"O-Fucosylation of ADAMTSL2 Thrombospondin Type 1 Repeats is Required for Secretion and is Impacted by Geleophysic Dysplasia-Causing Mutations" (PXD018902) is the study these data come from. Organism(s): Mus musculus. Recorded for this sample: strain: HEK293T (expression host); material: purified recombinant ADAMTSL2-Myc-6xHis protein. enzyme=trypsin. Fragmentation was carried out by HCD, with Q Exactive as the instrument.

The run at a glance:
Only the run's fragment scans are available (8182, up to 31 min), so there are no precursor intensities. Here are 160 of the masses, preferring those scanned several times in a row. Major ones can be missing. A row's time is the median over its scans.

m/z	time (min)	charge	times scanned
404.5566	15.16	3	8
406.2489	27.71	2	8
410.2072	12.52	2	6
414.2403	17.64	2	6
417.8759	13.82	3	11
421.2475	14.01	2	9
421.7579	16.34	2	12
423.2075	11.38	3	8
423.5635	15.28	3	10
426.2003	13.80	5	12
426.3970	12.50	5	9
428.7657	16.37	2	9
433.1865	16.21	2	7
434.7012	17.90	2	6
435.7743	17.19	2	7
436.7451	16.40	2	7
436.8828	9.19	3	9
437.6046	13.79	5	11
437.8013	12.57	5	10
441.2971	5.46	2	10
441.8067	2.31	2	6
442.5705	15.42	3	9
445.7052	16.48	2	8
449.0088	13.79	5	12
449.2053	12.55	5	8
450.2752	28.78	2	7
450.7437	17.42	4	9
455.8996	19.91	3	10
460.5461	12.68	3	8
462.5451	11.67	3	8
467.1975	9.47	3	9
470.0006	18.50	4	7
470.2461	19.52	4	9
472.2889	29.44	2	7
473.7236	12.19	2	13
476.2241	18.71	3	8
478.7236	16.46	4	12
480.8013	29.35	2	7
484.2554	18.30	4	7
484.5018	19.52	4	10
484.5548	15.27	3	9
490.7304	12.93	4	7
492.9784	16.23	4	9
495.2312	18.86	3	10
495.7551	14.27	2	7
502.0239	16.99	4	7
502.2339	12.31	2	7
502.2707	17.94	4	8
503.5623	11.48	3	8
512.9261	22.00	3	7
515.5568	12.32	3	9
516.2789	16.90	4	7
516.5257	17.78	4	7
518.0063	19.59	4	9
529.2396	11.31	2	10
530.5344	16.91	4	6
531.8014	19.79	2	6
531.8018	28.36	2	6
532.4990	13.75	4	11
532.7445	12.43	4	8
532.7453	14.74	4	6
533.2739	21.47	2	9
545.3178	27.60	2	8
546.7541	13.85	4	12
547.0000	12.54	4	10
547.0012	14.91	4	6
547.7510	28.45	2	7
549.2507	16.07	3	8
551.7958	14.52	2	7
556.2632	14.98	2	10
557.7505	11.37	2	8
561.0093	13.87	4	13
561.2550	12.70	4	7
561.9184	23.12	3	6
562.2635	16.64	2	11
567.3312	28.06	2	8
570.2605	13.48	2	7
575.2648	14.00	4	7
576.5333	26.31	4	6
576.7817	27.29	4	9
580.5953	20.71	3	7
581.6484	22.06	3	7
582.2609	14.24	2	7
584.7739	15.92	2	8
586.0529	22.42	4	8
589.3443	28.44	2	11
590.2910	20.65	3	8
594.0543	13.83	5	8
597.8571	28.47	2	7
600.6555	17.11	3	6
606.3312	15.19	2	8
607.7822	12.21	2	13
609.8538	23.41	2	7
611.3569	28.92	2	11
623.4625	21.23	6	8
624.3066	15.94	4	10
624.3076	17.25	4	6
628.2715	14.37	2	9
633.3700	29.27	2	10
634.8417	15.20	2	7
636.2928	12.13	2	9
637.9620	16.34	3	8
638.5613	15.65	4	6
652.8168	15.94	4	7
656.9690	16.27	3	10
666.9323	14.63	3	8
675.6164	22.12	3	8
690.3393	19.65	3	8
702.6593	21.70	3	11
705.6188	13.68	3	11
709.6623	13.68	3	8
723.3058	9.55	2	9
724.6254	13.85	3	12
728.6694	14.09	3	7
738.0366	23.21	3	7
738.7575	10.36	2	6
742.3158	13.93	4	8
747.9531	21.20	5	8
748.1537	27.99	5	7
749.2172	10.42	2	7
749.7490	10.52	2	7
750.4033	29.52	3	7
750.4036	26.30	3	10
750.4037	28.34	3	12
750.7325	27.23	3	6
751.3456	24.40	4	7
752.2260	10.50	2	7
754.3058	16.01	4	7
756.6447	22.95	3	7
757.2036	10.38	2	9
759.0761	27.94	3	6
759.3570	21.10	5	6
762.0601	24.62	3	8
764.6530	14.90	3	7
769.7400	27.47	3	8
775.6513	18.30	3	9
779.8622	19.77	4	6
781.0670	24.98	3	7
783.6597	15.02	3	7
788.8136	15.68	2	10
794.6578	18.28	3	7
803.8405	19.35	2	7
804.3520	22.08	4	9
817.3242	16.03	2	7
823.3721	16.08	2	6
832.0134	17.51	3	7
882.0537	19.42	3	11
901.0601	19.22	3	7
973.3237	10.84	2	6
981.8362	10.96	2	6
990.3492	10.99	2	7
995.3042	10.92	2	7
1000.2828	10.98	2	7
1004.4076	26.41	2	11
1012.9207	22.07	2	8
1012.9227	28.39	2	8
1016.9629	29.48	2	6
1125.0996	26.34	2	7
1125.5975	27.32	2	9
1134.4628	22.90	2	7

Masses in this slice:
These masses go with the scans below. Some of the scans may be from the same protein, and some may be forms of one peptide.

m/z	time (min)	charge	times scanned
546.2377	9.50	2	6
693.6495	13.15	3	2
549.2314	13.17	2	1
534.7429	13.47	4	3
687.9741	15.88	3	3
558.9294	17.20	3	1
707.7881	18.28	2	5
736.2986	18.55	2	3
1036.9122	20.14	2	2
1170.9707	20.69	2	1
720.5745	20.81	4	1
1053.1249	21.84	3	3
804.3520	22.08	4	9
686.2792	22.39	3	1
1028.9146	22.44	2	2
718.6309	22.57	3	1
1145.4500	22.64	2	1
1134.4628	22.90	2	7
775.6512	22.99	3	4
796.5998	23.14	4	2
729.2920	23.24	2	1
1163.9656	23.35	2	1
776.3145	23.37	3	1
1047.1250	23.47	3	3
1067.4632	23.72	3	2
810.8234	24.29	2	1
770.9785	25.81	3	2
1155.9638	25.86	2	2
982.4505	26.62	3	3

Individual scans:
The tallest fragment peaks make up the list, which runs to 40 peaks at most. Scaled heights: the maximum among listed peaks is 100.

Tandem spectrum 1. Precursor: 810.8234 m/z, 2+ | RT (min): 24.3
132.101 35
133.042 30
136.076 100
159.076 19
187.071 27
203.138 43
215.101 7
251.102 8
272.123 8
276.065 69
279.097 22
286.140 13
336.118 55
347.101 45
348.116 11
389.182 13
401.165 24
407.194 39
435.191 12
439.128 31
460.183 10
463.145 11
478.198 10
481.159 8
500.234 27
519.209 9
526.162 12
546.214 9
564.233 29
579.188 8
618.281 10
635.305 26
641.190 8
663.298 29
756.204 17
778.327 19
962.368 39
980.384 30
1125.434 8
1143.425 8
First choice: YDGVEVDDSYC(+57.02)DAL
Chance of being right: 0.99
Source protein: ADAMTS-like protein 2 (Adamtsl2, Q7TSK7)
Labelled peaks:
* 132.101 = y1
* 133.042 = imm C(cam)
* 136.076 = imm Y
* 159.076 = internal DA-CO
* 187.071 = internal DA
* 203.138 = y2
* 215.101 = internal VD
* 251.102 = a2
* 272.123 = internal DGV
* 276.065 = internal C(+57.02)D
* 279.097 = b2
* 286.140 = internal GVE
* 336.118 = b3
* 347.101 = internal C(+57.02)DA
* 401.165 = internal DGVE
* 407.194 = a4
* 435.191 = b4
* 439.128 = internal YC(+57.02)D
* 460.183 = y4-H2O
* 478.198 = y4
* 481.159 = internal DDSY
* 526.162 = internal DSYC(+57.02)
* 546.214 = b5-H2O
* 564.233 = b5
* 635.305 = a6
* 663.298 = b6
* 778.327 = b7
* 962.368 = b9-H2O
* 980.384 = b9
* 1125.434 = b10-H2O
* 1143.425 = b10

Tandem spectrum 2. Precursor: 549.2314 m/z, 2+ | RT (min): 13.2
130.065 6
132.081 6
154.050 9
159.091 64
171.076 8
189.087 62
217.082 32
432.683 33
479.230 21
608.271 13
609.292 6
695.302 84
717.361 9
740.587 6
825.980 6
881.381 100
First choice: SEWSEC(+57.02)TAK
Chance of being right: 0.99
Source protein: ADAMTS-like protein 2 (Adamtsl2, Q7TSK7)
Labelled peaks:
* 159.091 = imm W
* 189.087 = a2
* 217.082 = b2
* 432.683 = y7-NH3++
* 479.230 = y4
* 608.271 = y5
* 695.302 = y6
* 881.381 = y7

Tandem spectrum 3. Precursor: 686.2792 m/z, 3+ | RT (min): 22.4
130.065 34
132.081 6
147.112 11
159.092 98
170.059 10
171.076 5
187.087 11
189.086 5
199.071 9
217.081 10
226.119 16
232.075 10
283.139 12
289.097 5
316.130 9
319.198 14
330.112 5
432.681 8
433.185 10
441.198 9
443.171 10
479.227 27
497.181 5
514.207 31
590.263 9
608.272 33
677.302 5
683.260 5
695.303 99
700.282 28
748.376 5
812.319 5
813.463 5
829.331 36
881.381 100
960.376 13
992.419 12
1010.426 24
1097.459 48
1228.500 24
Compared with scan 2, this peptide measures about 959.37 Da heavier. Shared peaks include scan 2's y4, y5, y6 and y7.
First choice: AC(+57.02)GPQWEMSEWSEC(+57.02)TAK
Chance of being right: 0.99
Source protein: ADAMTS-like protein 2 (Adamtsl2, Q7TSK7)
Labelled peaks:
* 147.112 = y1
* 159.092 = imm W
* 189.086 = internal SE-CO
* 199.071 = internal SE-H2O
* 217.081 = internal SE
* 226.119 = internal PQ
* 232.075 = b2
* 283.139 = internal GPQ
* 289.097 = b3
* 316.130 = internal WE
* 319.198 = y3
* 432.681 = y7-NH3++
* 441.198 = y7++
* 443.171 = internal C(+57.02)GPQ
* 479.227 = y4
* 497.181 = b5-NH3
* 514.207 = b5
* 590.263 = y5-H2O
* 608.272 = y5
* 677.302 = y6-H2O
* 683.260 = b6-NH3
* 695.303 = y6
* 700.282 = b6
* 829.331 = b7
* 881.381 = y7
* 960.376 = b8
* 992.419 = y8-H2O
* 1010.426 = y8
* 1097.459 = y9
* 1228.500 = y10

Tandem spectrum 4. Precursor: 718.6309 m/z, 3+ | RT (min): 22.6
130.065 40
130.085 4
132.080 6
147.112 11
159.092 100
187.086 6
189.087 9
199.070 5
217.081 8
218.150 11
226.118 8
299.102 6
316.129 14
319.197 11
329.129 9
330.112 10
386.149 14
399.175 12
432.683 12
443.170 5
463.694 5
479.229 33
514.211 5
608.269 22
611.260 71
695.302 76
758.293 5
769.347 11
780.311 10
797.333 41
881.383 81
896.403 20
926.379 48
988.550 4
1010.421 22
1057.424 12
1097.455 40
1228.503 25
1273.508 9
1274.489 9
Against scan 3, the neutral mass is about 97.06 Da heavier. Recurring here: that scan's y3, y4, y5, y6, y7, y8, y9 and y10. Moved by the same mass: scan 3's b2 to 329.129 (b3 here), b3 to 386.149 (b4 here), b5 to 611.260 (b6 here), b6 to 797.333 (b7 here), b7 to 926.379 (b8 here).
First choice: PAC(+57.02)GPQWEMSEWSEC(+57.02)TAK
Chance of being right: 0.99
Source protein: ADAMTS-like protein 2 (Adamtsl2, Q7TSK7)
Labelled peaks:
* 130.085 = y1-NH3
* 147.112 = y1
* 159.092 = imm W
* 189.087 = internal SE-CO
* 199.070 = internal SE-H2O
* 217.081 = internal SE
* 218.150 = y2
* 226.118 = internal PQ
* 316.129 = internal WE
* 319.197 = y3
* 329.129 = b3
* 386.149 = b4
* 432.683 = y7-NH3++
* 443.170 = internal C(+57.02)GPQ
* 479.229 = y4
* 608.269 = y5
* 611.260 = b6
* 695.302 = y6
* 769.347 = a7
* 780.311 = b7-NH3
* 797.333 = b7
* 881.383 = y7
* 926.379 = b8
* 1010.421 = y8
* 1057.424 = b9
* 1097.455 = y9
* 1228.503 = y10
* 1273.508 = b11

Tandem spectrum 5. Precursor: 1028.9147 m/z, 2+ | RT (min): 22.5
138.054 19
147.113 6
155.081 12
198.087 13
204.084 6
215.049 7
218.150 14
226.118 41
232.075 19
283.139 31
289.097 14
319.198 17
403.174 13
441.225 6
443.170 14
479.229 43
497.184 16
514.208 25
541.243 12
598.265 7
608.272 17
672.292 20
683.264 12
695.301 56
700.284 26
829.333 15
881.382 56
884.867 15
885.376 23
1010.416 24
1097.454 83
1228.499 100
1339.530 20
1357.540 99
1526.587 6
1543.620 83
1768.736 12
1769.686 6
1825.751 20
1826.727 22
The same neutral mass as scan 3, at another charge and at about the same time. The peaks in common include that scan's y3, y4, y5, y6, y7, y8, y9 and y10.
First choice: AC(+57.02)GPQWEMSEWSEC(+57.02)TAK
Chance of being right: 0.99
Source protein: ADAMTS-like protein 2 (Adamtsl2, Q7TSK7)
Labelled peaks:
* 147.113 = y1
* 155.081 = internal GP
* 218.150 = y2
* 226.118 = internal PQ
* 232.075 = b2
* 283.139 = internal GPQ
* 289.097 = b3
* 319.198 = y3
* 443.170 = internal C(+57.02)GPQ
* 479.229 = y4
* 497.184 = b5-NH3
* 514.208 = b5
* 541.243 = internal PQWE
* 608.272 = y5
* 672.292 = a6
* 683.264 = b6-NH3
* 695.301 = y6
* 700.284 = b6
* 829.333 = b7
* 881.382 = y7
* 884.867 = y14++
* 885.376 = y14++ isotope
* 1010.416 = y8
* 1097.454 = y9
* 1228.499 = y10
* 1339.530 = y11-H2O
* 1357.540 = y11
* 1526.587 = y12-NH3
* 1543.620 = y12
* 1768.736 = y14
* 1825.751 = y15

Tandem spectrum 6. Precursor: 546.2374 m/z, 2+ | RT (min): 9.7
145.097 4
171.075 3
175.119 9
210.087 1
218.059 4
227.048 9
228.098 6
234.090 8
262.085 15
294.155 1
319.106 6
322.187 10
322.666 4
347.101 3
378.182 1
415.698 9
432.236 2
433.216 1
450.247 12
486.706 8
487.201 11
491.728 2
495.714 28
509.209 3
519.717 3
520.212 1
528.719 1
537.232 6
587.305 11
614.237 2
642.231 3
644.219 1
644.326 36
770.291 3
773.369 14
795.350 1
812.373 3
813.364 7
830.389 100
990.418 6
First choice: TC(+57.02)GEGHQFR
Chance of being right: 0.99
Source protein: ADAMTS-like protein 2 (Adamtsl2, Q7TSK7)
Labelled peaks:
* 175.119 = y1
* 218.059 = internal C(+57.02)G
* 234.090 = a2
* 262.085 = b2
* 294.155 = y4++
* 319.106 = b3
* 322.187 = y2
* 322.666 = y5++
* 347.101 = internal C(+57.02)GE
* 378.182 = y6-H2O++
* 415.698 = y7++
* 432.236 = y3-H2O
* 433.216 = y3-NH3
* 450.247 = y3
* 486.706 = y8-H2O++
* 487.201 = y8-NH3++
* 495.714 = y8++
* 537.232 = precursor-H2O++
* 587.305 = y4
* 614.237 = a6
* 642.231 = b6
* 644.326 = y5
* 770.291 = b7
* 773.369 = y6
* 812.373 = y7-H2O
* 813.364 = y7-NH3
* 830.389 = y7
* 990.418 = y8

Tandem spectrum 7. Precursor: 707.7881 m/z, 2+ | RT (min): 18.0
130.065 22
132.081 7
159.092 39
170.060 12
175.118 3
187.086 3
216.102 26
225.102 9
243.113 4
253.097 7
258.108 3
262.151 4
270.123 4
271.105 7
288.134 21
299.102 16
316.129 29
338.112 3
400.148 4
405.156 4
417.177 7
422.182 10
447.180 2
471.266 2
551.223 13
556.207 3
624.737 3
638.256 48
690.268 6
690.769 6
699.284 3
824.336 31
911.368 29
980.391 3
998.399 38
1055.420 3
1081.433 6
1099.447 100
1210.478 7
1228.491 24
First choice: WETSSWSEC(+57.02)SR
Chance of being right: 0.99
Source protein: ADAMTS-like protein 2 (Adamtsl2, Q7TSK7)
Labelled peaks:
* 159.092 = imm W
* 175.118 = y1
* 262.151 = y2
* 288.134 = a2
* 316.129 = b2
* 405.156 = y3-NH3
* 417.177 = b3
* 422.182 = y3
* 447.180 = y7-H2O++
* 551.223 = y4
* 638.256 = y5
* 824.336 = y6
* 911.368 = y7
* 980.391 = y8-H2O
* 998.399 = y8
* 1081.433 = y9-H2O
* 1099.447 = y9
* 1210.478 = y10-H2O
* 1228.491 = y10

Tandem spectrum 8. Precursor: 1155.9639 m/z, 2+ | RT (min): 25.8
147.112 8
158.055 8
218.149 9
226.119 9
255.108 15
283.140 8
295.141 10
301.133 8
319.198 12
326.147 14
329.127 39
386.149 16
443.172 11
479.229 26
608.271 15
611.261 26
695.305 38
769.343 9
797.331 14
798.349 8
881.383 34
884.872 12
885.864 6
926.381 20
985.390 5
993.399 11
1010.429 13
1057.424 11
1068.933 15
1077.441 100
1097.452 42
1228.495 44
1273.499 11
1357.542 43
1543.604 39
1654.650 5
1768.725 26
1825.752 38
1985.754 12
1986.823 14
Against scan 4, this peptide measures about 157.04 Da heavier. The peaks in common include scan 4's y3, y4, y5, y6, y7, y8, y9 and y10.
First choice: (+43.01)-NPAC(+57.02)GPQWEMSEWSEC(+57.02)TAK
Chance of being right: 0.85
Source protein: ADAMTS-like protein 2 (Adamtsl2, Q7TSK7)
Labelled peaks:
* 147.112 = y1
* 158.055 = b1
* 218.149 = y2
* 226.119 = internal PQ
* 255.108 = b2
* 283.140 = internal GPQ
* 319.198 = y3
* 326.147 = b3
* 329.127 = internal PAC(+57.02)
* 386.149 = internal PAC(+57.02)G
* 443.172 = internal C(+57.02)GPQ
* 479.229 = y4
* 608.271 = y5
* 611.261 = internal PAC(+57.02)GPQ
* 695.305 = y6
* 881.383 = y7
* 884.872 = y14++
* 993.399 = y16++
* 1010.429 = y8
* 1068.933 = y18-NH3++
* 1077.441 = y18++
* 1097.452 = y9
* 1228.495 = y10
* 1357.542 = y11
* 1543.604 = y12
* 1654.650 = y13-NH3
* 1768.725 = y14
* 1825.752 = y15
* 1985.754 = y16

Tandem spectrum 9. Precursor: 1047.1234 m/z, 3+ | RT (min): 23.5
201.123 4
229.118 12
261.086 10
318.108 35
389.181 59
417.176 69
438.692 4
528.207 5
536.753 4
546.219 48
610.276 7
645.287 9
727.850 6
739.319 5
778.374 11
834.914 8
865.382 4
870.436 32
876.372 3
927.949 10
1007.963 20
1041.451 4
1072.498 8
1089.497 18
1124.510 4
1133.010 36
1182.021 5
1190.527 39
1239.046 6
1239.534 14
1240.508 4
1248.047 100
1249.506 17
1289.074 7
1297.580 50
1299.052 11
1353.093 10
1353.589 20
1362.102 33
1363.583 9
First choice: YD(-18.01)GVEVDDSYC(+57.02)DALTRPEPVHEFC(+57.02)AGR
Chance of being right: 0.85
Source protein: ADAMTS-like protein 2 (Adamtsl2, Q7TSK7)
Labelled peaks:
* 201.123 = internal VE-CO
* 229.118 = internal VE
* 261.086 = b2
* 318.108 = b3
* 389.181 = a4
* 417.176 = b4
* 438.692 = y7++
* 528.207 = b5-H2O
* 536.753 = y9++
* 546.219 = b5
* 610.276 = y5
* 645.287 = b6
* 727.850 = y12++
* 739.319 = y6
* 778.374 = y13++
* 834.914 = y14++
* 870.436 = y15++
* 876.372 = y7
* 927.949 = y16++
* 1007.963 = y17++
* 1041.451 = precursor-NH3+++
* 1072.498 = y9
* 1089.497 = y18++
* 1133.010 = y19++
* 1182.021 = y20-NH3++
* 1190.527 = y20++
* 1239.534 = y21-NH3++
* 1248.047 = y21++
* 1297.580 = y22++
* 1353.093 = y23-H2O++
* 1353.589 = y23-NH3++
* 1362.102 = y23++

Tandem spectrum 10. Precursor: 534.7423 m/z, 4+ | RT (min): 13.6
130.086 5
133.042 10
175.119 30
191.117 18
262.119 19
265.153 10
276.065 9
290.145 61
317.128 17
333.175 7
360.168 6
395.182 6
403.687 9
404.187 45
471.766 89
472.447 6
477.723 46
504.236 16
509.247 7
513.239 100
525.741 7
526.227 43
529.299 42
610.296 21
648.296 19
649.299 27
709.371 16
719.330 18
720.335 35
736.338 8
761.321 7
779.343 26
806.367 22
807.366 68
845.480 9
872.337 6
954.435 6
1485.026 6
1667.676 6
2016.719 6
First choice: (+57.02)-C(+57.02)SEDEKLC(+57.02)DPSTKPVGEK
Chance of being right: 0.20
Competing matches: C(+57.02)SEDEK(+57.02)LC(+57.02)DPSTKPVGEK, 0.10
Source protein: ADAMTS-like protein 2 (Adamtsl2, Q7TSK7), if the peptide is right
Labelled peaks under the best match:
* 130.086 = y1-NH3
* 133.042 = imm C(cam)
* 265.153 = y5++
* 333.175 = y3
* 471.766 = y9++
* 529.299 = y5
* 845.480 = y8

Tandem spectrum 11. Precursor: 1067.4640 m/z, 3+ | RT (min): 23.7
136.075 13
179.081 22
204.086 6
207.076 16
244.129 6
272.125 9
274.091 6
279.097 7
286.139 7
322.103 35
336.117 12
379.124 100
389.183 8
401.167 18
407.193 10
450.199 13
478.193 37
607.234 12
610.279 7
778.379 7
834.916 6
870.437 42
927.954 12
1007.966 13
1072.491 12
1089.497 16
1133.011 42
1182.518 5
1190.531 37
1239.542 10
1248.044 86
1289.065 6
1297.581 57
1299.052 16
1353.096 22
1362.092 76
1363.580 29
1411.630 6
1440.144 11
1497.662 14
Compared with scan 9, the neutral mass is about 61.02 Da heavier. Recurring here: scan 9's y16++, y17++, y18++, y19++, y20++, y21++, y22++ and y23++. Moved by the same mass: that scan's b2 to 322.103, b3 to 379.124, b4 to 478.193, b5 to 607.234.
First choice: (+43.01)-YDGVEVDDSYC(+57.02)DALTRPEPVHEFC(+57.02)AGR
Chance of being right: 0.90
Source protein: ADAMTS-like protein 2 (Adamtsl2, Q7TSK7)
Labelled peaks:
* 136.075 = imm Y
* 179.081 = a1
* 207.076 = b1
* 272.125 = internal DGV
* 286.139 = internal GVE
* 322.103 = b2
* 379.124 = b3
* 401.167 = internal DGVE
* 450.199 = a4
* 478.193 = b4
* 607.234 = b5
* 610.279 = y5
* 778.379 = y13++
* 834.916 = y14++
* 870.437 = y15++
* 927.954 = y16++
* 1007.966 = y17++
* 1072.491 = y9
* 1089.497 = y18++
* 1133.011 = y19++
* 1190.531 = y20++
* 1239.542 = y21-NH3++
* 1248.044 = y21++
* 1289.065 = y22-NH3++
* 1297.581 = y22++
* 1353.096 = y23-H2O++
* 1362.092 = y23++
* 1411.630 = y24++
* 1440.144 = y25++
* 1497.662 = y26++

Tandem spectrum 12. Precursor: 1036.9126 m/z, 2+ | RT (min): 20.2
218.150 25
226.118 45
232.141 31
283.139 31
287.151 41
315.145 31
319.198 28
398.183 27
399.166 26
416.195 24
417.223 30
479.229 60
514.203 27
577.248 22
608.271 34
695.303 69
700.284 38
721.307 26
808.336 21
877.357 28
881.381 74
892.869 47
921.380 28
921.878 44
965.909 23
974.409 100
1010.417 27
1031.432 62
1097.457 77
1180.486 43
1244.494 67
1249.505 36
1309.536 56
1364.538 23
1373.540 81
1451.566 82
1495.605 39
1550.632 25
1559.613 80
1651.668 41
Relative to scan 3, this peptide measures about 15.99 Da heavier. Shared peaks include scan 3's b6, y3, y4, y5, y6, y7, y8 and y9. Moved by the same mass: scan 3's y10 to 1244.494.
First choice: AC(+57.02)GPQWEM(+15.99)SEWSEC(+57.02)TAK
Chance of being right: 0.99
Source protein: ADAMTS-like protein 2 (Adamtsl2, Q7TSK7)
Labelled peaks:
* 218.150 = y2
* 226.118 = internal PQ
* 283.139 = internal GPQ
* 287.151 = internal QW-CO
* 315.145 = internal QW
* 319.198 = y3
* 479.229 = y4
* 514.203 = b5
* 608.271 = y5
* 695.303 = y6
* 700.284 = b6
* 881.381 = y7
* 892.869 = y14++
* 921.380 = y15++
* 921.878 = y15++ isotope
* 1010.417 = y8
* 1097.457 = y9
* 1180.486 = y10-CH4SO
* 1244.494 = y10
* 1309.536 = y11-CH4SO
* 1373.540 = y11
* 1559.613 = y12

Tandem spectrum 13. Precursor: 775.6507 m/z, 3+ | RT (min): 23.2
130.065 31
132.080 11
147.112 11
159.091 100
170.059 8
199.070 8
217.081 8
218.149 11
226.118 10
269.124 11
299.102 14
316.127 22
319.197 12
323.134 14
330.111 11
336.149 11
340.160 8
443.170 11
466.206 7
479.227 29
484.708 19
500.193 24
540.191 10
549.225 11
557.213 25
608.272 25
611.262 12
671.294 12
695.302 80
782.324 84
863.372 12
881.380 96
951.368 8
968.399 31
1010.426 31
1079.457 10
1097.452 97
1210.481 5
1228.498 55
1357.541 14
Relative to scan 8, this peptide measures about 14.02 Da heavier. The peaks in common include scan 8's y2, y3, y4, y5, y6, y7, y8 and y11. Shifted by that mass: scan 8's b2 to 269.124, b3 to 340.160.
First choice: (+57.02)-NPAC(+57.02)GPQWEMSEWSEC(+57.02)TAK
Chance of being right: 0.70
Source protein: ADAMTS-like protein 2 (Adamtsl2, Q7TSK7), if the peptide is right
Labelled peaks:
* 147.112 = y1
* 159.091 = imm W
* 199.070 = internal SE-H2O
* 217.081 = internal SE
* 218.149 = y2
* 226.118 = internal PQ
* 269.124 = b2
* 316.127 = internal WE
* 319.197 = y3
* 323.134 = b3-NH3
* 340.160 = b3
* 443.170 = internal C(+57.02)GPQ
* 479.227 = y4
* 500.193 = b4
* 540.191 = b5-NH3
* 549.225 = y9++
* 557.213 = b5
* 608.272 = y5
* 611.262 = internal PAC(+57.02)GPQ
* 695.302 = y6
* 782.324 = b7
* 863.372 = y7-H2O
* 881.380 = y7
* 951.368 = b8-NH3
* 968.399 = b8
* 1010.426 = y8
* 1097.452 = b9
* 1210.481 = b10-H2O
* 1228.498 = b10
* 1357.541 = y11

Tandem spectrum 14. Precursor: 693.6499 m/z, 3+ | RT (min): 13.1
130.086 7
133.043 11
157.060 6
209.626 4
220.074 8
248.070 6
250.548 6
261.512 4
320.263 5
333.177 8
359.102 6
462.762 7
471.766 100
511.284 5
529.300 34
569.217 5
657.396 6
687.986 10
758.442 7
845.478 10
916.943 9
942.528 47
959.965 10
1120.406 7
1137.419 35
First choice: C(+57.02)SEDEKLC(+57.02)DPSTKPVGEK
Chance of being right: 0.90
Source protein: ADAMTS-like protein 2 (Adamtsl2, Q7TSK7)
Labelled peaks:
* 130.086 = y1-NH3
* 133.043 = a1
* 220.074 = a2
* 248.070 = b2
* 333.177 = y3
* 359.102 = b3-H2O
* 462.762 = y9-H2O++
* 471.766 = y9++
* 511.284 = y5-H2O
* 529.300 = y5
* 569.217 = b9++
* 657.396 = y6
* 687.986 = precursor-NH3+++
* 758.442 = y7
* 845.478 = y8
* 942.528 = y9
* 959.965 = y17++
* 1120.406 = b9-NH3
* 1137.419 = b9

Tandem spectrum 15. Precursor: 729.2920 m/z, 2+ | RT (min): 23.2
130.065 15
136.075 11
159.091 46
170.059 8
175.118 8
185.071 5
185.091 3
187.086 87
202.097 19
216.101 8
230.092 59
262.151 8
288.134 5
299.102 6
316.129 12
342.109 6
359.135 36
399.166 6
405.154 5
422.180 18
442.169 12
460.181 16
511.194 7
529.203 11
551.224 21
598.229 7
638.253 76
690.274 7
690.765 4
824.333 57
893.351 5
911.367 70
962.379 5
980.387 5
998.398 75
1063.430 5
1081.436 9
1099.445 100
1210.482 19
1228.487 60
Compared with scan 7, this peptide measures about 43.01 Da heavier. Recurring here: that scan's y3, y4, y5, y6, y7, y8, y9 and y10. Moved by the same mass: scan 7's b2 to 359.135, b3 to 460.181.
First choice: (+43.01)-WETSSWSEC(+57.02)SR
Chance of being right: 0.85
Source protein: ADAMTS-like protein 2 (Adamtsl2, Q7TSK7)
Labelled peaks:
* 159.091 = imm W
* 175.118 = y1
* 202.097 = a1
* 230.092 = b1
* 262.151 = y2
* 359.135 = b2
* 405.154 = y3-NH3
* 422.180 = y3
* 442.169 = b3-H2O
* 460.181 = b3
* 529.203 = b4-H2O
* 551.224 = y4
* 638.253 = y5
* 824.333 = y6
* 893.351 = y7-H2O
* 911.367 = y7
* 980.387 = y8-H2O
* 998.398 = y8
* 1081.436 = y9-H2O
* 1099.445 = y9
* 1210.482 = y10-H2O
* 1228.487 = y10

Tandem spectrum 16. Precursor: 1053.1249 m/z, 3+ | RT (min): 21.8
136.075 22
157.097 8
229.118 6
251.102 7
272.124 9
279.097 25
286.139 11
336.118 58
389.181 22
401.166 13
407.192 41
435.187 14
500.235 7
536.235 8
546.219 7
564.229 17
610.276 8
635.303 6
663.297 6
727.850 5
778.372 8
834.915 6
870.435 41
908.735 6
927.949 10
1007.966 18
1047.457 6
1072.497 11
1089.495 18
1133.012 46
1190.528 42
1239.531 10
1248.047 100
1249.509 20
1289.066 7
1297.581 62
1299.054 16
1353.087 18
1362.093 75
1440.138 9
Relative to scan 9, the neutral mass is about 18.00 Da heavier. The peaks in common include scan 9's y16++, y17++, y18++, y19++, y20++, y21++, y22++ and y23++. Shifted by that mass: scan 9's b2 to 279.097, b3 to 336.118, b4 to 435.187, b5 to 564.229, b6 to 663.297.
First choice: YDGVEVDDSYC(+57.02)DALTRPEPVHEFC(+57.02)AGR
Chance of being right: 0.99
Source protein: ADAMTS-like protein 2 (Adamtsl2, Q7TSK7)
Labelled peaks:
* 136.075 = imm Y
* 157.097 = internal GV
* 229.118 = internal VE
* 251.102 = a2
* 272.124 = internal DGV
* 279.097 = b2
* 286.139 = internal GVE
* 336.118 = b3
* 401.166 = internal DGVE
* 407.192 = a4
* 435.187 = b4
* 536.235 = a5
* 546.219 = b5-H2O
* 564.229 = b5
* 610.276 = y5
* 635.303 = a6
* 663.297 = b6
* 727.850 = y12++
* 778.372 = y13++
* 834.915 = y14++
* 870.435 = y15++
* 927.949 = y16++
* 1007.966 = y17++
* 1047.457 = precursor-NH3+++
* 1072.497 = y9
* 1089.495 = y18++
* 1133.012 = y19++
* 1190.528 = y20++
* 1239.531 = y21-NH3++
* 1248.047 = y21++
* 1289.066 = y22-NH3++
* 1297.581 = y22++
* 1353.087 = y23-H2O++
* 1362.093 = y23++
* 1440.138 = y25++

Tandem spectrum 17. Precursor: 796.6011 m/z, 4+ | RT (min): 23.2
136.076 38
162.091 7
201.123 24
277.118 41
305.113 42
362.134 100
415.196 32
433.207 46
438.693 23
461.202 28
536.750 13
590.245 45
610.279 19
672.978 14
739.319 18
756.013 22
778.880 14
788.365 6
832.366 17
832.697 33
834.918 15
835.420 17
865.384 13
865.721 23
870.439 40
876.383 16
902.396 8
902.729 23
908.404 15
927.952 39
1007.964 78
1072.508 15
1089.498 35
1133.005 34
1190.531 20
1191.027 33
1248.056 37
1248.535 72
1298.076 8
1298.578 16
Against scan 16, this peptide measures about 26.02 Da heavier. Shared peaks include that scan's y14++, y15++, y16++, y17++, y18++, y19++, y20++ and y21++. Shifted by that mass: that scan's b2 to 305.113, b3 to 362.134, b4 to 461.202, b5 to 590.245.
First choice: (+26.02)-YDGVEVDDSYC(+57.02)DALTRPEPVHEFC(+57.02)AGR
Chance of being right: 0.90
Source protein: ADAMTS-like protein 2 (Adamtsl2, Q7TSK7)
Labelled peaks:
* 136.076 = imm Y
* 162.091 = a1
* 277.118 = a2
* 305.113 = b2
* 362.134 = b3
* 433.207 = a4
* 438.693 = y7++
* 461.202 = b4
* 536.750 = y9++
* 590.245 = b5
* 610.279 = y5
* 739.319 = y6
* 832.366 = y21+++
* 832.697 = y21+++ isotope
* 834.918 = y14++
* 835.420 = y14++ isotope
* 865.384 = y22+++
* 865.721 = y22+++ isotope
* 870.439 = y15++
* 876.383 = y7
* 908.404 = y23+++
* 927.952 = y16++
* 1007.964 = y17++
* 1072.508 = y9
* 1089.498 = y18++
* 1133.005 = y19++
* 1190.531 = y20++
* 1191.027 = y20++ isotope
* 1248.056 = y21++
* 1298.578 = y11

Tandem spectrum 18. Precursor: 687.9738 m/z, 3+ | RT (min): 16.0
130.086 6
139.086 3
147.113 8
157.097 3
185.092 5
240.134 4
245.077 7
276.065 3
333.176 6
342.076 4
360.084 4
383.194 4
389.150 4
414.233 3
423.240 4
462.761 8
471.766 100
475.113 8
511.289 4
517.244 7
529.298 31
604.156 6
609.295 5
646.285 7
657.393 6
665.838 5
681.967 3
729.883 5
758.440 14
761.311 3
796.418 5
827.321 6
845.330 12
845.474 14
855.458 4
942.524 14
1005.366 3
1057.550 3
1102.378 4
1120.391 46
Against scan 14, the neutral mass is about 17.03 Da lighter. The peaks in common include scan 14's y3, y5, y6, y7, y8, y9 and y9++. Moved by the same mass: scan 14's b9 to 1120.391.
First choice: C(+39.99)SEDEKLC(+57.02)DPSTKPVGEK
Chance of being right: 0.70
Source protein: ADAMTS-like protein 2 (Adamtsl2, Q7TSK7), if the peptide is right
Labelled peaks:
* 130.086 = y1-NH3
* 147.113 = y1
* 157.097 = internal VG
* 185.092 = internal PS
* 245.077 = internal ED
* 276.065 = internal C(+57.02)D
* 333.176 = y3
* 342.076 = b3-H2O
* 360.084 = b3
* 383.194 = internal PVGE
* 389.150 = internal LC(+57.02)D
* 414.233 = y4-H2O
* 423.240 = y8++
* 462.761 = y9-H2O++
* 471.766 = y9++
* 475.113 = b4
* 511.289 = y5-H2O
* 517.244 = internal KLC(+57.02)D
* 529.298 = y5
* 604.156 = b5
* 609.295 = y11++
* 657.393 = y6
* 665.838 = y12++
* 681.967 = precursor-H2O+++
* 729.883 = y13++
* 758.440 = y7
* 827.321 = b7-H2O
* 845.330 = b7
* 845.474 = y8
* 942.524 = y9
* 1005.366 = b8
* 1057.550 = y10
* 1102.378 = b9-H2O
* 1120.391 = b9

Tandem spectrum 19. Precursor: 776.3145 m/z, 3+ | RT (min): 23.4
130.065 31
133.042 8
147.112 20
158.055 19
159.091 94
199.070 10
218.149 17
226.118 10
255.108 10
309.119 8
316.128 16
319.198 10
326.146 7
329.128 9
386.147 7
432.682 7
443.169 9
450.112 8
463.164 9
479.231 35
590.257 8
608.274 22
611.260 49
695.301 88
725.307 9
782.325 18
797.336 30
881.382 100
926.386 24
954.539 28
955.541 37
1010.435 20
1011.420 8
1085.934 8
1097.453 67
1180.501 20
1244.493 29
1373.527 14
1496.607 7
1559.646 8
Compared with scan 8, the neutral mass is about 16.01 Da heavier. Shared peaks include that scan's y2, y3, y4, y5, y6, y7, y8 and y9. Moved by the same mass: scan 8's y10 to 1244.493, y11 to 1373.527.
First choice: (+43.01)-NPAC(+57.02)GPQWEM(+15.99)SEWSEC(+57.02)TAK
Chance of being right: 0.85
Source protein: ADAMTS-like protein 2 (Adamtsl2, Q7TSK7)
Labelled peaks:
* 133.042 = imm C(cam)
* 147.112 = y1
* 158.055 = b1
* 159.091 = imm W
* 218.149 = y2
* 226.118 = internal PQ
* 255.108 = b2
* 309.119 = b3-NH3
* 316.128 = internal WE
* 319.198 = y3
* 326.146 = b3
* 329.128 = internal PAC(+57.02)
* 386.147 = internal PAC(+57.02)G
* 432.682 = y7-NH3++
* 443.169 = internal C(+57.02)GPQ
* 463.164 = internal WEM(+15.99)
* 479.231 = y4
* 590.257 = y5-H2O
* 608.274 = y5
* 611.260 = internal PAC(+57.02)GPQ
* 695.301 = y6
* 881.382 = y7
* 1010.435 = y8
* 1097.453 = y9
* 1244.493 = y10
* 1373.527 = y11

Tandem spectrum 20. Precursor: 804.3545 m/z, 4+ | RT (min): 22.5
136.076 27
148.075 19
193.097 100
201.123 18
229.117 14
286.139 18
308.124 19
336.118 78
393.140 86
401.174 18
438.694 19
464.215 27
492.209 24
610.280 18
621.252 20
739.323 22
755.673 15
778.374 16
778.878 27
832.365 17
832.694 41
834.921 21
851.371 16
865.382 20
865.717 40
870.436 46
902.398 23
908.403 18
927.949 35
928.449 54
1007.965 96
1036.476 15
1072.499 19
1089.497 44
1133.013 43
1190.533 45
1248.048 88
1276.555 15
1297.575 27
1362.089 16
Against scan 16, the neutral mass is about 57.04 Da heavier. Recurring here: scan 16's y16++, y17++, y18++, y19++, y20++, y21++, y22++ and y23++. Shifted by that mass: scan 16's b5 to 621.252.
First choice: (+57.02)-YDGVEVDDSYC(+57.02)DALTRPEPVHEFC(+57.02)AGR
Chance of being right: 0.70
Competing matches: YD(+57.02)GVEVDDSYC(+57.02)DALTRPEPVHEFC(+57.02)AGR, 0.05
Source protein: ADAMTS-like protein 2 (Adamtsl2, Q7TSK7), if the peptide is right
Labelled peaks under the best match:
* 136.076 = imm Y
* 193.097 = a1
* 201.123 = internal VE-CO
* 229.117 = internal VE
* 286.139 = internal GVE
* 308.124 = a2
* 336.118 = b2
* 393.140 = b3
* 438.694 = y7++
* 464.215 = a4
* 492.209 = b4
* 610.280 = y5
* 621.252 = b5
* 739.323 = y6
* 755.673 = y19+++
* 778.374 = y13++
* 778.878 = y13++ isotope
* 832.365 = y21+++
* 832.694 = y21+++ isotope
* 834.921 = y14++
* 865.382 = y22+++
* 865.717 = y22+++ isotope
* 870.436 = y15++
* 908.403 = y23+++
* 927.949 = y16++
* 928.449 = y16++ isotope
* 1007.965 = y17++
* 1072.499 = y9
* 1089.497 = y18++
* 1133.013 = y19++
* 1190.533 = y20++
* 1248.048 = y21++
* 1297.575 = y22++
* 1362.089 = y23++

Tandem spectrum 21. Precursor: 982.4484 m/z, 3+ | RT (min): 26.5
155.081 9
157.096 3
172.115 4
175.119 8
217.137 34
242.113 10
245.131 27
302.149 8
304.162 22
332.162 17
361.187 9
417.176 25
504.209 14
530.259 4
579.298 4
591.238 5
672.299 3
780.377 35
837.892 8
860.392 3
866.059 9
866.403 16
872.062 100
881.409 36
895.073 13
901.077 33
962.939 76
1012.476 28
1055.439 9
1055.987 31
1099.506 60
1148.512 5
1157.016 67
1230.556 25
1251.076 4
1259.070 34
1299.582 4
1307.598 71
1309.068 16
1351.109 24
First choice: MLSPGFDSSVYSDLC(+57.02)EATEAVRPEER
Chance of being right: 0.99
Source protein: ADAMTS-like protein 2 (Adamtsl2, Q7TSK7)
Labelled peaks:
* 155.081 = internal PG
* 175.119 = y1
* 217.137 = a2
* 242.113 = internal SPG
* 245.131 = b2
* 302.149 = internal PGF
* 304.162 = y2
* 332.162 = b3
* 417.176 = internal PGFD
* 504.209 = internal PGFDS
* 530.259 = y4
* 579.298 = y10++
* 591.238 = internal PGFDSS
* 780.377 = y13++
* 837.892 = y14++
* 872.062 = y23+++
* 881.409 = y15++
* 901.077 = y24+++
* 962.939 = y16++
* 1012.476 = y17++
* 1055.987 = y18++
* 1099.506 = y19++
* 1148.512 = y20-NH3++
* 1157.016 = y20++
* 1230.556 = y21++
* 1259.070 = y22++
* 1307.598 = y23++
* 1351.109 = y24++

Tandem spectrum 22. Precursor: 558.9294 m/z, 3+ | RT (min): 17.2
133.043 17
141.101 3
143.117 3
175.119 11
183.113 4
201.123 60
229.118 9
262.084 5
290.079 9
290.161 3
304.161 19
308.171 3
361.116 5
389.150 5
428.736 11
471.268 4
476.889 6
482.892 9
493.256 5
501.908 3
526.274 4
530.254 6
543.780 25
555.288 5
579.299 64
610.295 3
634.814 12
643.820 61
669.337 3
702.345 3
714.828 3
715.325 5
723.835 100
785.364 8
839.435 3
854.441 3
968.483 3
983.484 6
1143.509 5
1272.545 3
Against scan 21, this peptide measures about 1270.56 Da lighter. Shared peaks include scan 21's y1, y2, y4 and y10++.
First choice: DLC(+57.02)EATEAVRPEER
Chance of being right: 0.99
Source protein: ADAMTS-like protein 2 (Adamtsl2, Q7TSK7)
Labelled peaks:
* 133.043 = imm C(cam)
* 175.119 = y1
* 201.123 = a2
* 229.118 = b2
* 262.084 = internal C(+57.02)E-CO
* 290.079 = internal C(+57.02)E
* 304.161 = y2
* 361.116 = internal C(+57.02)EA
* 389.150 = b3
* 428.736 = y7++
* 482.892 = y12+++
* 493.256 = y8++
* 530.254 = y4
* 543.780 = y9++
* 579.299 = y10++
* 634.814 = y11-H2O++
* 643.820 = y11++
* 669.337 = y5-NH3
* 714.828 = y12-H2O++
* 715.325 = y12-NH3++
* 723.835 = y12++
* 839.435 = y7-NH3
* 968.483 = y8-NH3

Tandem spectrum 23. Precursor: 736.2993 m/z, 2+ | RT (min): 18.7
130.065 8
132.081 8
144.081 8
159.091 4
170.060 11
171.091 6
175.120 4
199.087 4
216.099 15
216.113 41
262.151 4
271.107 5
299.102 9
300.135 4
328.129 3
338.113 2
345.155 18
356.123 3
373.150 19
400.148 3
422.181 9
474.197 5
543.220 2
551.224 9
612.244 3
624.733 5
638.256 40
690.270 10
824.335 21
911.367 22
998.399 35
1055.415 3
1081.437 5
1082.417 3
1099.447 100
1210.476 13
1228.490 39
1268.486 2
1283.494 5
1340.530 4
Compared with scan 7, the neutral mass is about 57.02 Da heavier. Shared peaks include scan 7's y3, y4, y5, y6, y7, y8, y9 and y10. Shifted by that mass: that scan's b2 to 373.150, b3 to 474.197.
First choice: (+57.02)-WETSSWSEC(+57.02)SR
Chance of being right: 0.75
Source protein: ADAMTS-like protein 2 (Adamtsl2, Q7TSK7), if the peptide is right
Labelled peaks:
* 159.091 = imm W
* 175.120 = y1
* 216.113 = a1
* 262.151 = y2
* 345.155 = a2
* 373.150 = b2
* 422.181 = y3
* 474.197 = b3
* 543.220 = b4-H2O
* 551.224 = y4
* 638.256 = y5
* 824.335 = y6
* 911.367 = y7
* 998.399 = y8
* 1081.437 = y9-H2O
* 1082.417 = y9-NH3
* 1099.447 = y9
* 1210.476 = y10-H2O
* 1228.490 = y10

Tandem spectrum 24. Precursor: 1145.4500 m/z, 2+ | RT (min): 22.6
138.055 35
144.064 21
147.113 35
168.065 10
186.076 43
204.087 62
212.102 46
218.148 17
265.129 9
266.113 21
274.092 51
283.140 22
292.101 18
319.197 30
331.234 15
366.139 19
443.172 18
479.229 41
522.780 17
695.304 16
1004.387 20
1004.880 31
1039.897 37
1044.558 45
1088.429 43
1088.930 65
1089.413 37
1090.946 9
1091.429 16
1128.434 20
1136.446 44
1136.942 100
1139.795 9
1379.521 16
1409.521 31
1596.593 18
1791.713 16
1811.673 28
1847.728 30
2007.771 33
Relative to scan 8, this peptide measures about 21.03 Da lighter. The peaks in common include that scan's y1, y2, y3, y4 and y6.
First choice: NPAC(+57.02)GPQWEMSEWSEC(+57.02)TAK + a sodium ion in place of a proton (+21.982 Da) (site open)
Chance of being right: 0.90
Source protein: ADAMTS-like protein 2 (Adamtsl2, Q7TSK7)
Labelled peaks:
* 147.113 = y1
* 212.102 = b2
* 218.148 = y2
* 265.129 = b3-H2O
* 266.113 = b3-NH3
* 283.140 = b3
* 319.197 = y3
* 443.172 = b4
* 479.229 = y4
* 695.304 = y6
* 1004.387 = y16++
* 1039.897 = y17++
* 1088.429 = y18++
* 1088.930 = y18++ isotope
* 1136.446 = precursor-H2O++
* 1136.942 = precursor-NH3++
* 1379.521 = y11
* 1409.521 = b12
* 1811.673 = b15
* 1847.728 = y15
* 2007.771 = y16

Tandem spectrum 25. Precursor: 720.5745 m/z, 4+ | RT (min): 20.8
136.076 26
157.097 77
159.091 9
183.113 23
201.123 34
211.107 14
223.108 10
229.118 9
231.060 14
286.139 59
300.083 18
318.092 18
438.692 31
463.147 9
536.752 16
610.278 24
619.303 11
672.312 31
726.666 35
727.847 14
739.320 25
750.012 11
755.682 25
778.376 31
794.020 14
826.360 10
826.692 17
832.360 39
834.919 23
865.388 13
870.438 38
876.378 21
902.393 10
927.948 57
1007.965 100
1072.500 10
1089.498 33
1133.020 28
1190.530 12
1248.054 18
Relative to scan 16, this peptide measures about 278.08 Da lighter. Recurring here: that scan's y13++, y14++, y15++, y16++, y17++, y18++, y19++ and y20++. Shifted by that mass: that scan's b4 to 157.097 (b2 here), b5 to 286.139 (b3 here).
First choice: GVEVDDSYC(+57.02)DALTRPEPVHEFC(+57.02)AGR
Chance of being right: 0.99
Source protein: ADAMTS-like protein 2 (Adamtsl2, Q7TSK7)
Labelled peaks:
* 136.076 = imm Y
* 157.097 = b2
* 201.123 = internal VE-CO
* 211.107 = internal VE-H2O
* 229.118 = internal VE
* 231.060 = internal DD
* 286.139 = b3
* 300.083 = internal DDS-H2O
* 318.092 = internal DDS
* 438.692 = y7++
* 536.752 = y9++
* 610.278 = y5
* 672.312 = y17+++
* 726.666 = y18+++
* 727.847 = y12++
* 739.320 = y6
* 755.682 = y19+++
* 778.376 = y13++
* 794.020 = y20+++
* 832.360 = y21+++
* 834.919 = y14++
* 865.388 = y22+++
* 870.438 = y15++
* 876.378 = y7
* 902.393 = b24+++
* 927.948 = y16++
* 1007.965 = y17++
* 1072.500 = y9
* 1089.498 = y18++
* 1133.020 = y19++
* 1190.530 = y20++

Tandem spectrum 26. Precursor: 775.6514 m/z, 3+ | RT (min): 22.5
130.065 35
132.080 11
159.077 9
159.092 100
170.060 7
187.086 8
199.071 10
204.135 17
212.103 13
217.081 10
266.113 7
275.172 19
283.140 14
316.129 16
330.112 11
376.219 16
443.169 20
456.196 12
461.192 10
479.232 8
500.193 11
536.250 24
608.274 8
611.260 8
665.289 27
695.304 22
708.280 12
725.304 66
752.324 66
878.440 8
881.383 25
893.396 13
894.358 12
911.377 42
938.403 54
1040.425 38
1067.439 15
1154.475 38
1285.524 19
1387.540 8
First choice: unknown

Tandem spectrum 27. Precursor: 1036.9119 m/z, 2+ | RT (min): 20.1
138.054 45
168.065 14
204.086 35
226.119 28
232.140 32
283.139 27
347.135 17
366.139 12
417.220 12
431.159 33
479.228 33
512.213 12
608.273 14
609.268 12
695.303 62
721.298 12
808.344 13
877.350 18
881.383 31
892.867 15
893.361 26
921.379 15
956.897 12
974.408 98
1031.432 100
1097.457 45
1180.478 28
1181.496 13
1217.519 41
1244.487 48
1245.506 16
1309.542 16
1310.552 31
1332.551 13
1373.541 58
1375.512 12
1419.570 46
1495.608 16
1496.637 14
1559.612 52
Same precursor as scan 12 and at about the same time. The peaks in common include that scan's y6, y7, y9, y10, y11, y12, y14++ and y15++.
First choice: AC(+57.02)GPQWEM(+15.99)SEWSEC(+57.02)TAK
Chance of being right: 0.99
Source protein: ADAMTS-like protein 2 (Adamtsl2, Q7TSK7)
Labelled peaks:
* 283.139 = internal GPQ
* 479.228 = y4
* 608.273 = y5
* 695.303 = y6
* 881.383 = y7
* 892.867 = y14++
* 893.361 = y14++ isotope
* 921.379 = y15++
* 1097.457 = y9
* 1244.487 = y10
* 1309.542 = y11-CH4SO
* 1373.541 = y11
* 1495.608 = y12-CH4SO
* 1559.612 = y12

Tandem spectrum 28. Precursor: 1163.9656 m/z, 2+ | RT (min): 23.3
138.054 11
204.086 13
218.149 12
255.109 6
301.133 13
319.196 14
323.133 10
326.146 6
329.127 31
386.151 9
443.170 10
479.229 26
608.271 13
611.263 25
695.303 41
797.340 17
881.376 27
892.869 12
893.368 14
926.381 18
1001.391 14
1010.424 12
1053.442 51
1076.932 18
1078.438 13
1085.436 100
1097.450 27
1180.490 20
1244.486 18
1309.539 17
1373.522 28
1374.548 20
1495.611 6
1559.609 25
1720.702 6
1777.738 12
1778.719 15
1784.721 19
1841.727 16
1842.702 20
The same neutral mass as scan 19, at another charge and at about the same time. Shared peaks include scan 19's y4, y5, y6, y7, y8, y9, y10 and y11.
First choice: (+43.01)-NPAC(+57.02)GPQWEM(+15.99)SEWSEC(+57.02)TAK
Chance of being right: 0.80
Source protein: ADAMTS-like protein 2 (Adamtsl2, Q7TSK7), if the peptide is right
Labelled peaks:
* 218.149 = y2
* 255.109 = b2
* 319.196 = y3
* 326.146 = b3
* 329.127 = internal PAC(+57.02)
* 386.151 = internal PAC(+57.02)G
* 443.170 = internal C(+57.02)GPQ
* 479.229 = y4
* 608.271 = y5
* 611.263 = internal PAC(+57.02)GPQ
* 695.303 = y6
* 881.376 = y7
* 892.869 = y14++
* 893.368 = y14++ isotope
* 1001.391 = y16++
* 1010.424 = y8
* 1053.442 = y18-CH4SO++
* 1076.932 = y18-NH3++
* 1085.436 = y18++
* 1097.450 = y9
* 1180.490 = y10-CH4SO
* 1244.486 = y10
* 1309.539 = y11-CH4SO
* 1373.522 = y11
* 1495.611 = y12-CH4SO
* 1559.609 = y12
* 1777.738 = y15-CH4SO
* 1784.721 = y14
* 1841.727 = y15

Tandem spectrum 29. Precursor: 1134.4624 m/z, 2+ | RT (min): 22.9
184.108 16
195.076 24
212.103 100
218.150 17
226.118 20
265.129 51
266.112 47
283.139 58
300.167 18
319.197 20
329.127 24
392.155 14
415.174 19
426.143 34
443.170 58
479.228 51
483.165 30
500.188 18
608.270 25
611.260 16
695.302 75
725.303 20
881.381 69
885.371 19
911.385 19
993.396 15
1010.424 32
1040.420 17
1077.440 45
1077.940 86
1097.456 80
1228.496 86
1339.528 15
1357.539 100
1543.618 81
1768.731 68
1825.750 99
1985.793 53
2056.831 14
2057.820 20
Relative to scan 24, this peptide measures about 21.98 Da lighter. Shared peaks include scan 24's b2, b3, b4, y2, y3, y4 and y6. Moved by the same mass, divided by the ion's charge: that scan's y11 to 1357.539, y15 to 1825.750, y16 to 1985.793, y16++ to 993.396, y18++ to 1077.440.
First choice: NPAC(+57.02)GPQWEMSEWSEC(+57.02)TAK
Chance of being right: 0.99
Source protein: ADAMTS-like protein 2 (Adamtsl2, Q7TSK7)
Labelled peaks:
* 184.108 = a2
* 195.076 = b2-NH3
* 212.103 = b2
* 218.150 = y2
* 226.118 = internal PQ
* 265.129 = b3-H2O
* 266.112 = b3-NH3
* 283.139 = b3
* 319.197 = y3
* 329.127 = internal PAC(+57.02)
* 415.174 = a4
* 426.143 = b4-NH3
* 443.170 = b4
* 479.228 = y4
* 483.165 = b5-NH3
* 500.188 = b5
* 608.270 = y5
* 611.260 = internal PAC(+57.02)GPQ
* 695.302 = y6
* 725.303 = b7
* 881.381 = y7
* 911.385 = b8
* 993.396 = y16++
* 1010.424 = y8
* 1040.420 = b9
* 1077.440 = y18++
* 1077.940 = y18++ isotope
* 1097.456 = y9
* 1228.496 = y10
* 1339.528 = y11-H2O
* 1357.539 = y11
* 1543.618 = y12
* 1768.731 = y14
* 1825.750 = y15
* 1985.793 = y16
* 2056.831 = y17
* 2057.820 = y17 isotope

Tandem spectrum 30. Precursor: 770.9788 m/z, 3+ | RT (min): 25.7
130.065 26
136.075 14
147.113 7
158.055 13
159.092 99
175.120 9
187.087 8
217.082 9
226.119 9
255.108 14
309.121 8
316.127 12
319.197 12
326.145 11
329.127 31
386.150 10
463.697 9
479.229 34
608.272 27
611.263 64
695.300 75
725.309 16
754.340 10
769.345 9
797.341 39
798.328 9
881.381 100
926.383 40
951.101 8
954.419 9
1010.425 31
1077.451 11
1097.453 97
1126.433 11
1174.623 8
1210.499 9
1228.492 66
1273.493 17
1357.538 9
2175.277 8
The same neutral mass as scan 8, in a different charge state and at about the same time. The peaks in common include that scan's y5, y6, y7, y8, y9, y10, y11 and y18++.
First choice: (+43.01)-NPAC(+57.02)GPQWEMSEWSEC(+57.02)TAK
Chance of being right: 0.85
Source protein: ADAMTS-like protein 2 (Adamtsl2, Q7TSK7)
Labelled peaks:
* 147.113 = y1
* 158.055 = b1
* 159.092 = imm W
* 217.082 = internal SE
* 226.119 = internal PQ
* 255.108 = b2
* 309.121 = b3-NH3
* 316.127 = internal WE
* 319.197 = y3
* 326.145 = b3
* 329.127 = internal PAC(+57.02)
* 386.150 = internal PAC(+57.02)G
* 479.229 = y4
* 608.272 = y5
* 611.263 = internal PAC(+57.02)GPQ
* 695.300 = y6
* 881.381 = y7
* 1010.425 = y8
* 1077.451 = y18++
* 1097.453 = y9
* 1210.499 = y10-H2O
* 1228.492 = y10
* 1357.538 = y11

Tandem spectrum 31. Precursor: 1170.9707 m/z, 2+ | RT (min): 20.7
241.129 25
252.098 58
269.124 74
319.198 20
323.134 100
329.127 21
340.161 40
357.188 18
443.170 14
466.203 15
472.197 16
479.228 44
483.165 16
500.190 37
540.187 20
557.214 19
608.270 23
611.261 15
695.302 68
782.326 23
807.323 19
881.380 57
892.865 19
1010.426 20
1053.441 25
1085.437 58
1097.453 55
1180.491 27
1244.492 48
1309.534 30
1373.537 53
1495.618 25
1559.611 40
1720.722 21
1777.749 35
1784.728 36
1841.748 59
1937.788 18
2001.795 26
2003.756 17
First choice: (+57.02)-NPAC(+57.02)GPQWEM(+15.99)SEWSEC(+57.02)TAK
Chance of being right: 0.30
Source protein: ADAMTS-like protein 2 (Adamtsl2, Q7TSK7), if the peptide is right
Labelled peaks:
* 241.129 = a2
* 252.098 = b2-NH3
* 269.124 = b2
* 319.198 = y3
* 323.134 = b3-NH3
* 329.127 = internal PAC(+57.02)
* 340.161 = b3
* 443.170 = internal C(+57.02)GPQ
* 472.197 = a4
* 479.228 = y4
* 483.165 = b4-NH3
* 500.190 = b4
* 540.187 = b5-NH3
* 557.214 = b5
* 608.270 = y5
* 611.261 = internal PAC(+57.02)GPQ
* 695.302 = y6
* 782.326 = b7
* 881.380 = y7
* 892.865 = y14++
* 1010.426 = y8
* 1053.441 = y18-CH4SO++
* 1085.437 = y18++
* 1097.453 = b9
* 1180.491 = y10-CH4SO
* 1244.492 = b10
* 1309.534 = y11-CH4SO
* 1373.537 = y11
* 1495.618 = y12-CH4SO
* 1559.611 = y12
* 1720.722 = y14-CH4SO
* 1777.749 = y15-CH4SO
* 1784.728 = y14
* 1841.748 = y15
* 1937.788 = y16-CH4SO
* 2001.795 = y16

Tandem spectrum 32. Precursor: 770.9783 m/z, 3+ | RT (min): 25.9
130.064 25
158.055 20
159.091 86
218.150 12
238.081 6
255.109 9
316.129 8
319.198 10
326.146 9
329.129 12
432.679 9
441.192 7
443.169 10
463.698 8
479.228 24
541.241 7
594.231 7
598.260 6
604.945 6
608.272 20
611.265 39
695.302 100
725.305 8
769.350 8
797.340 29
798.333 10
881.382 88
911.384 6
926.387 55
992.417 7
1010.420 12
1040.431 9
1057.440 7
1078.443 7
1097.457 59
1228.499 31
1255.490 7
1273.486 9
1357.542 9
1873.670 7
Same neutral mass as scan 8, at another charge and at about the same time. Recurring here: scan 8's y4, y5, y6, y7, y8, y9, y10 and y11.
First choice: (+43.01)-NPAC(+57.02)GPQWEMSEWSEC(+57.02)TAK
Chance of being right: 0.90
Source protein: ADAMTS-like protein 2 (Adamtsl2, Q7TSK7)
Labelled peaks:
* 158.055 = b1
* 159.091 = imm W
* 218.150 = y2
* 238.081 = b2-NH3
* 255.109 = b2
* 316.129 = internal WE
* 319.198 = y3
* 326.146 = b3
* 329.129 = internal PAC(+57.02)
* 432.679 = y7-NH3++
* 441.192 = y7++
* 443.169 = internal C(+57.02)GPQ
* 479.228 = y4
* 541.241 = internal PQWE
* 608.272 = y5
* 611.265 = internal PAC(+57.02)GPQ
* 695.302 = y6
* 881.382 = y7
* 992.417 = y8-H2O
* 1010.420 = y8
* 1097.457 = y9
* 1228.499 = y10
* 1357.542 = y11

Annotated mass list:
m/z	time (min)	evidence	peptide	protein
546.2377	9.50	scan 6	TC(+57.02)GEGHQFR	Adamtsl2
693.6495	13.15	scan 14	C(+57.02)SEDEKLC(+57.02)DPSTKPVGEK	Adamtsl2
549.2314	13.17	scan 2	SEWSEC(+57.02)TAK	Adamtsl2
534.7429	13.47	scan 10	(+57.02)-C(+57.02)SEDEKLC(+57.02)DPSTKPVGEK (only a guess)	Adamtsl2, if the peptide is right
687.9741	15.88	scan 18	C(+39.99)SEDEKLC(+57.02)DPSTKPVGEK (uncertain)	Adamtsl2, if the peptide is right
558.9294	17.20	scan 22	DLC(+57.02)EATEAVRPEER	Adamtsl2
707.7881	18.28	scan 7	WETSSWSEC(+57.02)SR	Adamtsl2
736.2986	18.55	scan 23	(+57.02)-WETSSWSEC(+57.02)SR (uncertain)	Adamtsl2, if the peptide is right
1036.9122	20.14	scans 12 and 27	AC(+57.02)GPQWEM(+15.99)SEWSEC(+57.02)TAK	Adamtsl2
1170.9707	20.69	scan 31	(+57.02)-NPAC(+57.02)GPQWEM(+15.99)SEWSEC(+57.02)TAK (only a guess)	Adamtsl2, if the peptide is right
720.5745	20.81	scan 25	GVEVDDSYC(+57.02)DALTRPEPVHEFC(+57.02)AGR	Adamtsl2
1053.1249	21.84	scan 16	YDGVEVDDSYC(+57.02)DALTRPEPVHEFC(+57.02)AGR	Adamtsl2
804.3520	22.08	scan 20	(+57.02)-YDGVEVDDSYC(+57.02)DALTRPEPVHEFC(+57.02)AGR (uncertain)	Adamtsl2, if the peptide is right
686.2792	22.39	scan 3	AC(+57.02)GPQWEMSEWSEC(+57.02)TAK	Adamtsl2
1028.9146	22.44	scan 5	AC(+57.02)GPQWEMSEWSEC(+57.02)TAK	Adamtsl2
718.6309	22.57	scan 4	PAC(+57.02)GPQWEMSEWSEC(+57.02)TAK	Adamtsl2
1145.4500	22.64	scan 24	NPAC(+57.02)GPQWEMSEWSEC(+57.02)TAK + a sodium ion in place of a proton (+21.982 Da) (site open)	Adamtsl2
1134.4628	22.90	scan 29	NPAC(+57.02)GPQWEMSEWSEC(+57.02)TAK	Adamtsl2
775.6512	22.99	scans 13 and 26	(+57.02)-NPAC(+57.02)GPQWEMSEWSEC(+57.02)TAK (uncertain)	Adamtsl2, if the peptide is right
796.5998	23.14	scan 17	(+26.02)-YDGVEVDDSYC(+57.02)DALTRPEPVHEFC(+57.02)AGR	Adamtsl2
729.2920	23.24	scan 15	(+43.01)-WETSSWSEC(+57.02)SR	Adamtsl2
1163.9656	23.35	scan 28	(+43.01)-NPAC(+57.02)GPQWEM(+15.99)SEWSEC(+57.02)TAK (uncertain)	Adamtsl2, if the peptide is right
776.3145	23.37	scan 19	(+43.01)-NPAC(+57.02)GPQWEM(+15.99)SEWSEC(+57.02)TAK	Adamtsl2
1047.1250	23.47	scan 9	YD(-18.01)GVEVDDSYC(+57.02)DALTRPEPVHEFC(+57.02)AGR	Adamtsl2
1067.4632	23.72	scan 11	(+43.01)-YDGVEVDDSYC(+57.02)DALTRPEPVHEFC(+57.02)AGR	Adamtsl2
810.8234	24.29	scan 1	YDGVEVDDSYC(+57.02)DAL	Adamtsl2
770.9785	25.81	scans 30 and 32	(+43.01)-NPAC(+57.02)GPQWEMSEWSEC(+57.02)TAK	Adamtsl2
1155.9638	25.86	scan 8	(+43.01)-NPAC(+57.02)GPQWEMSEWSEC(+57.02)TAK	Adamtsl2
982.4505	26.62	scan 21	MLSPGFDSSVYSDLC(+57.02)EATEAVRPEER	Adamtsl2

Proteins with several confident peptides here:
- Scans 1, 2, 3, 4, 5, 6, 7, 8, 9, 11, 12, 14, 15, 16, 17, 19, 21, 22, 24, 25, 27, 29, 30 and 32: 12 peptides of ADAMTS-like protein 2 (Adamtsl2, Q7TSK7). These scans cover residues 600-626, 632-651, 658-683, 688-706 and 719-736 of its 957 residues. Scans 10, 13, 18, 20, 23, 28 and 31 may belong here too.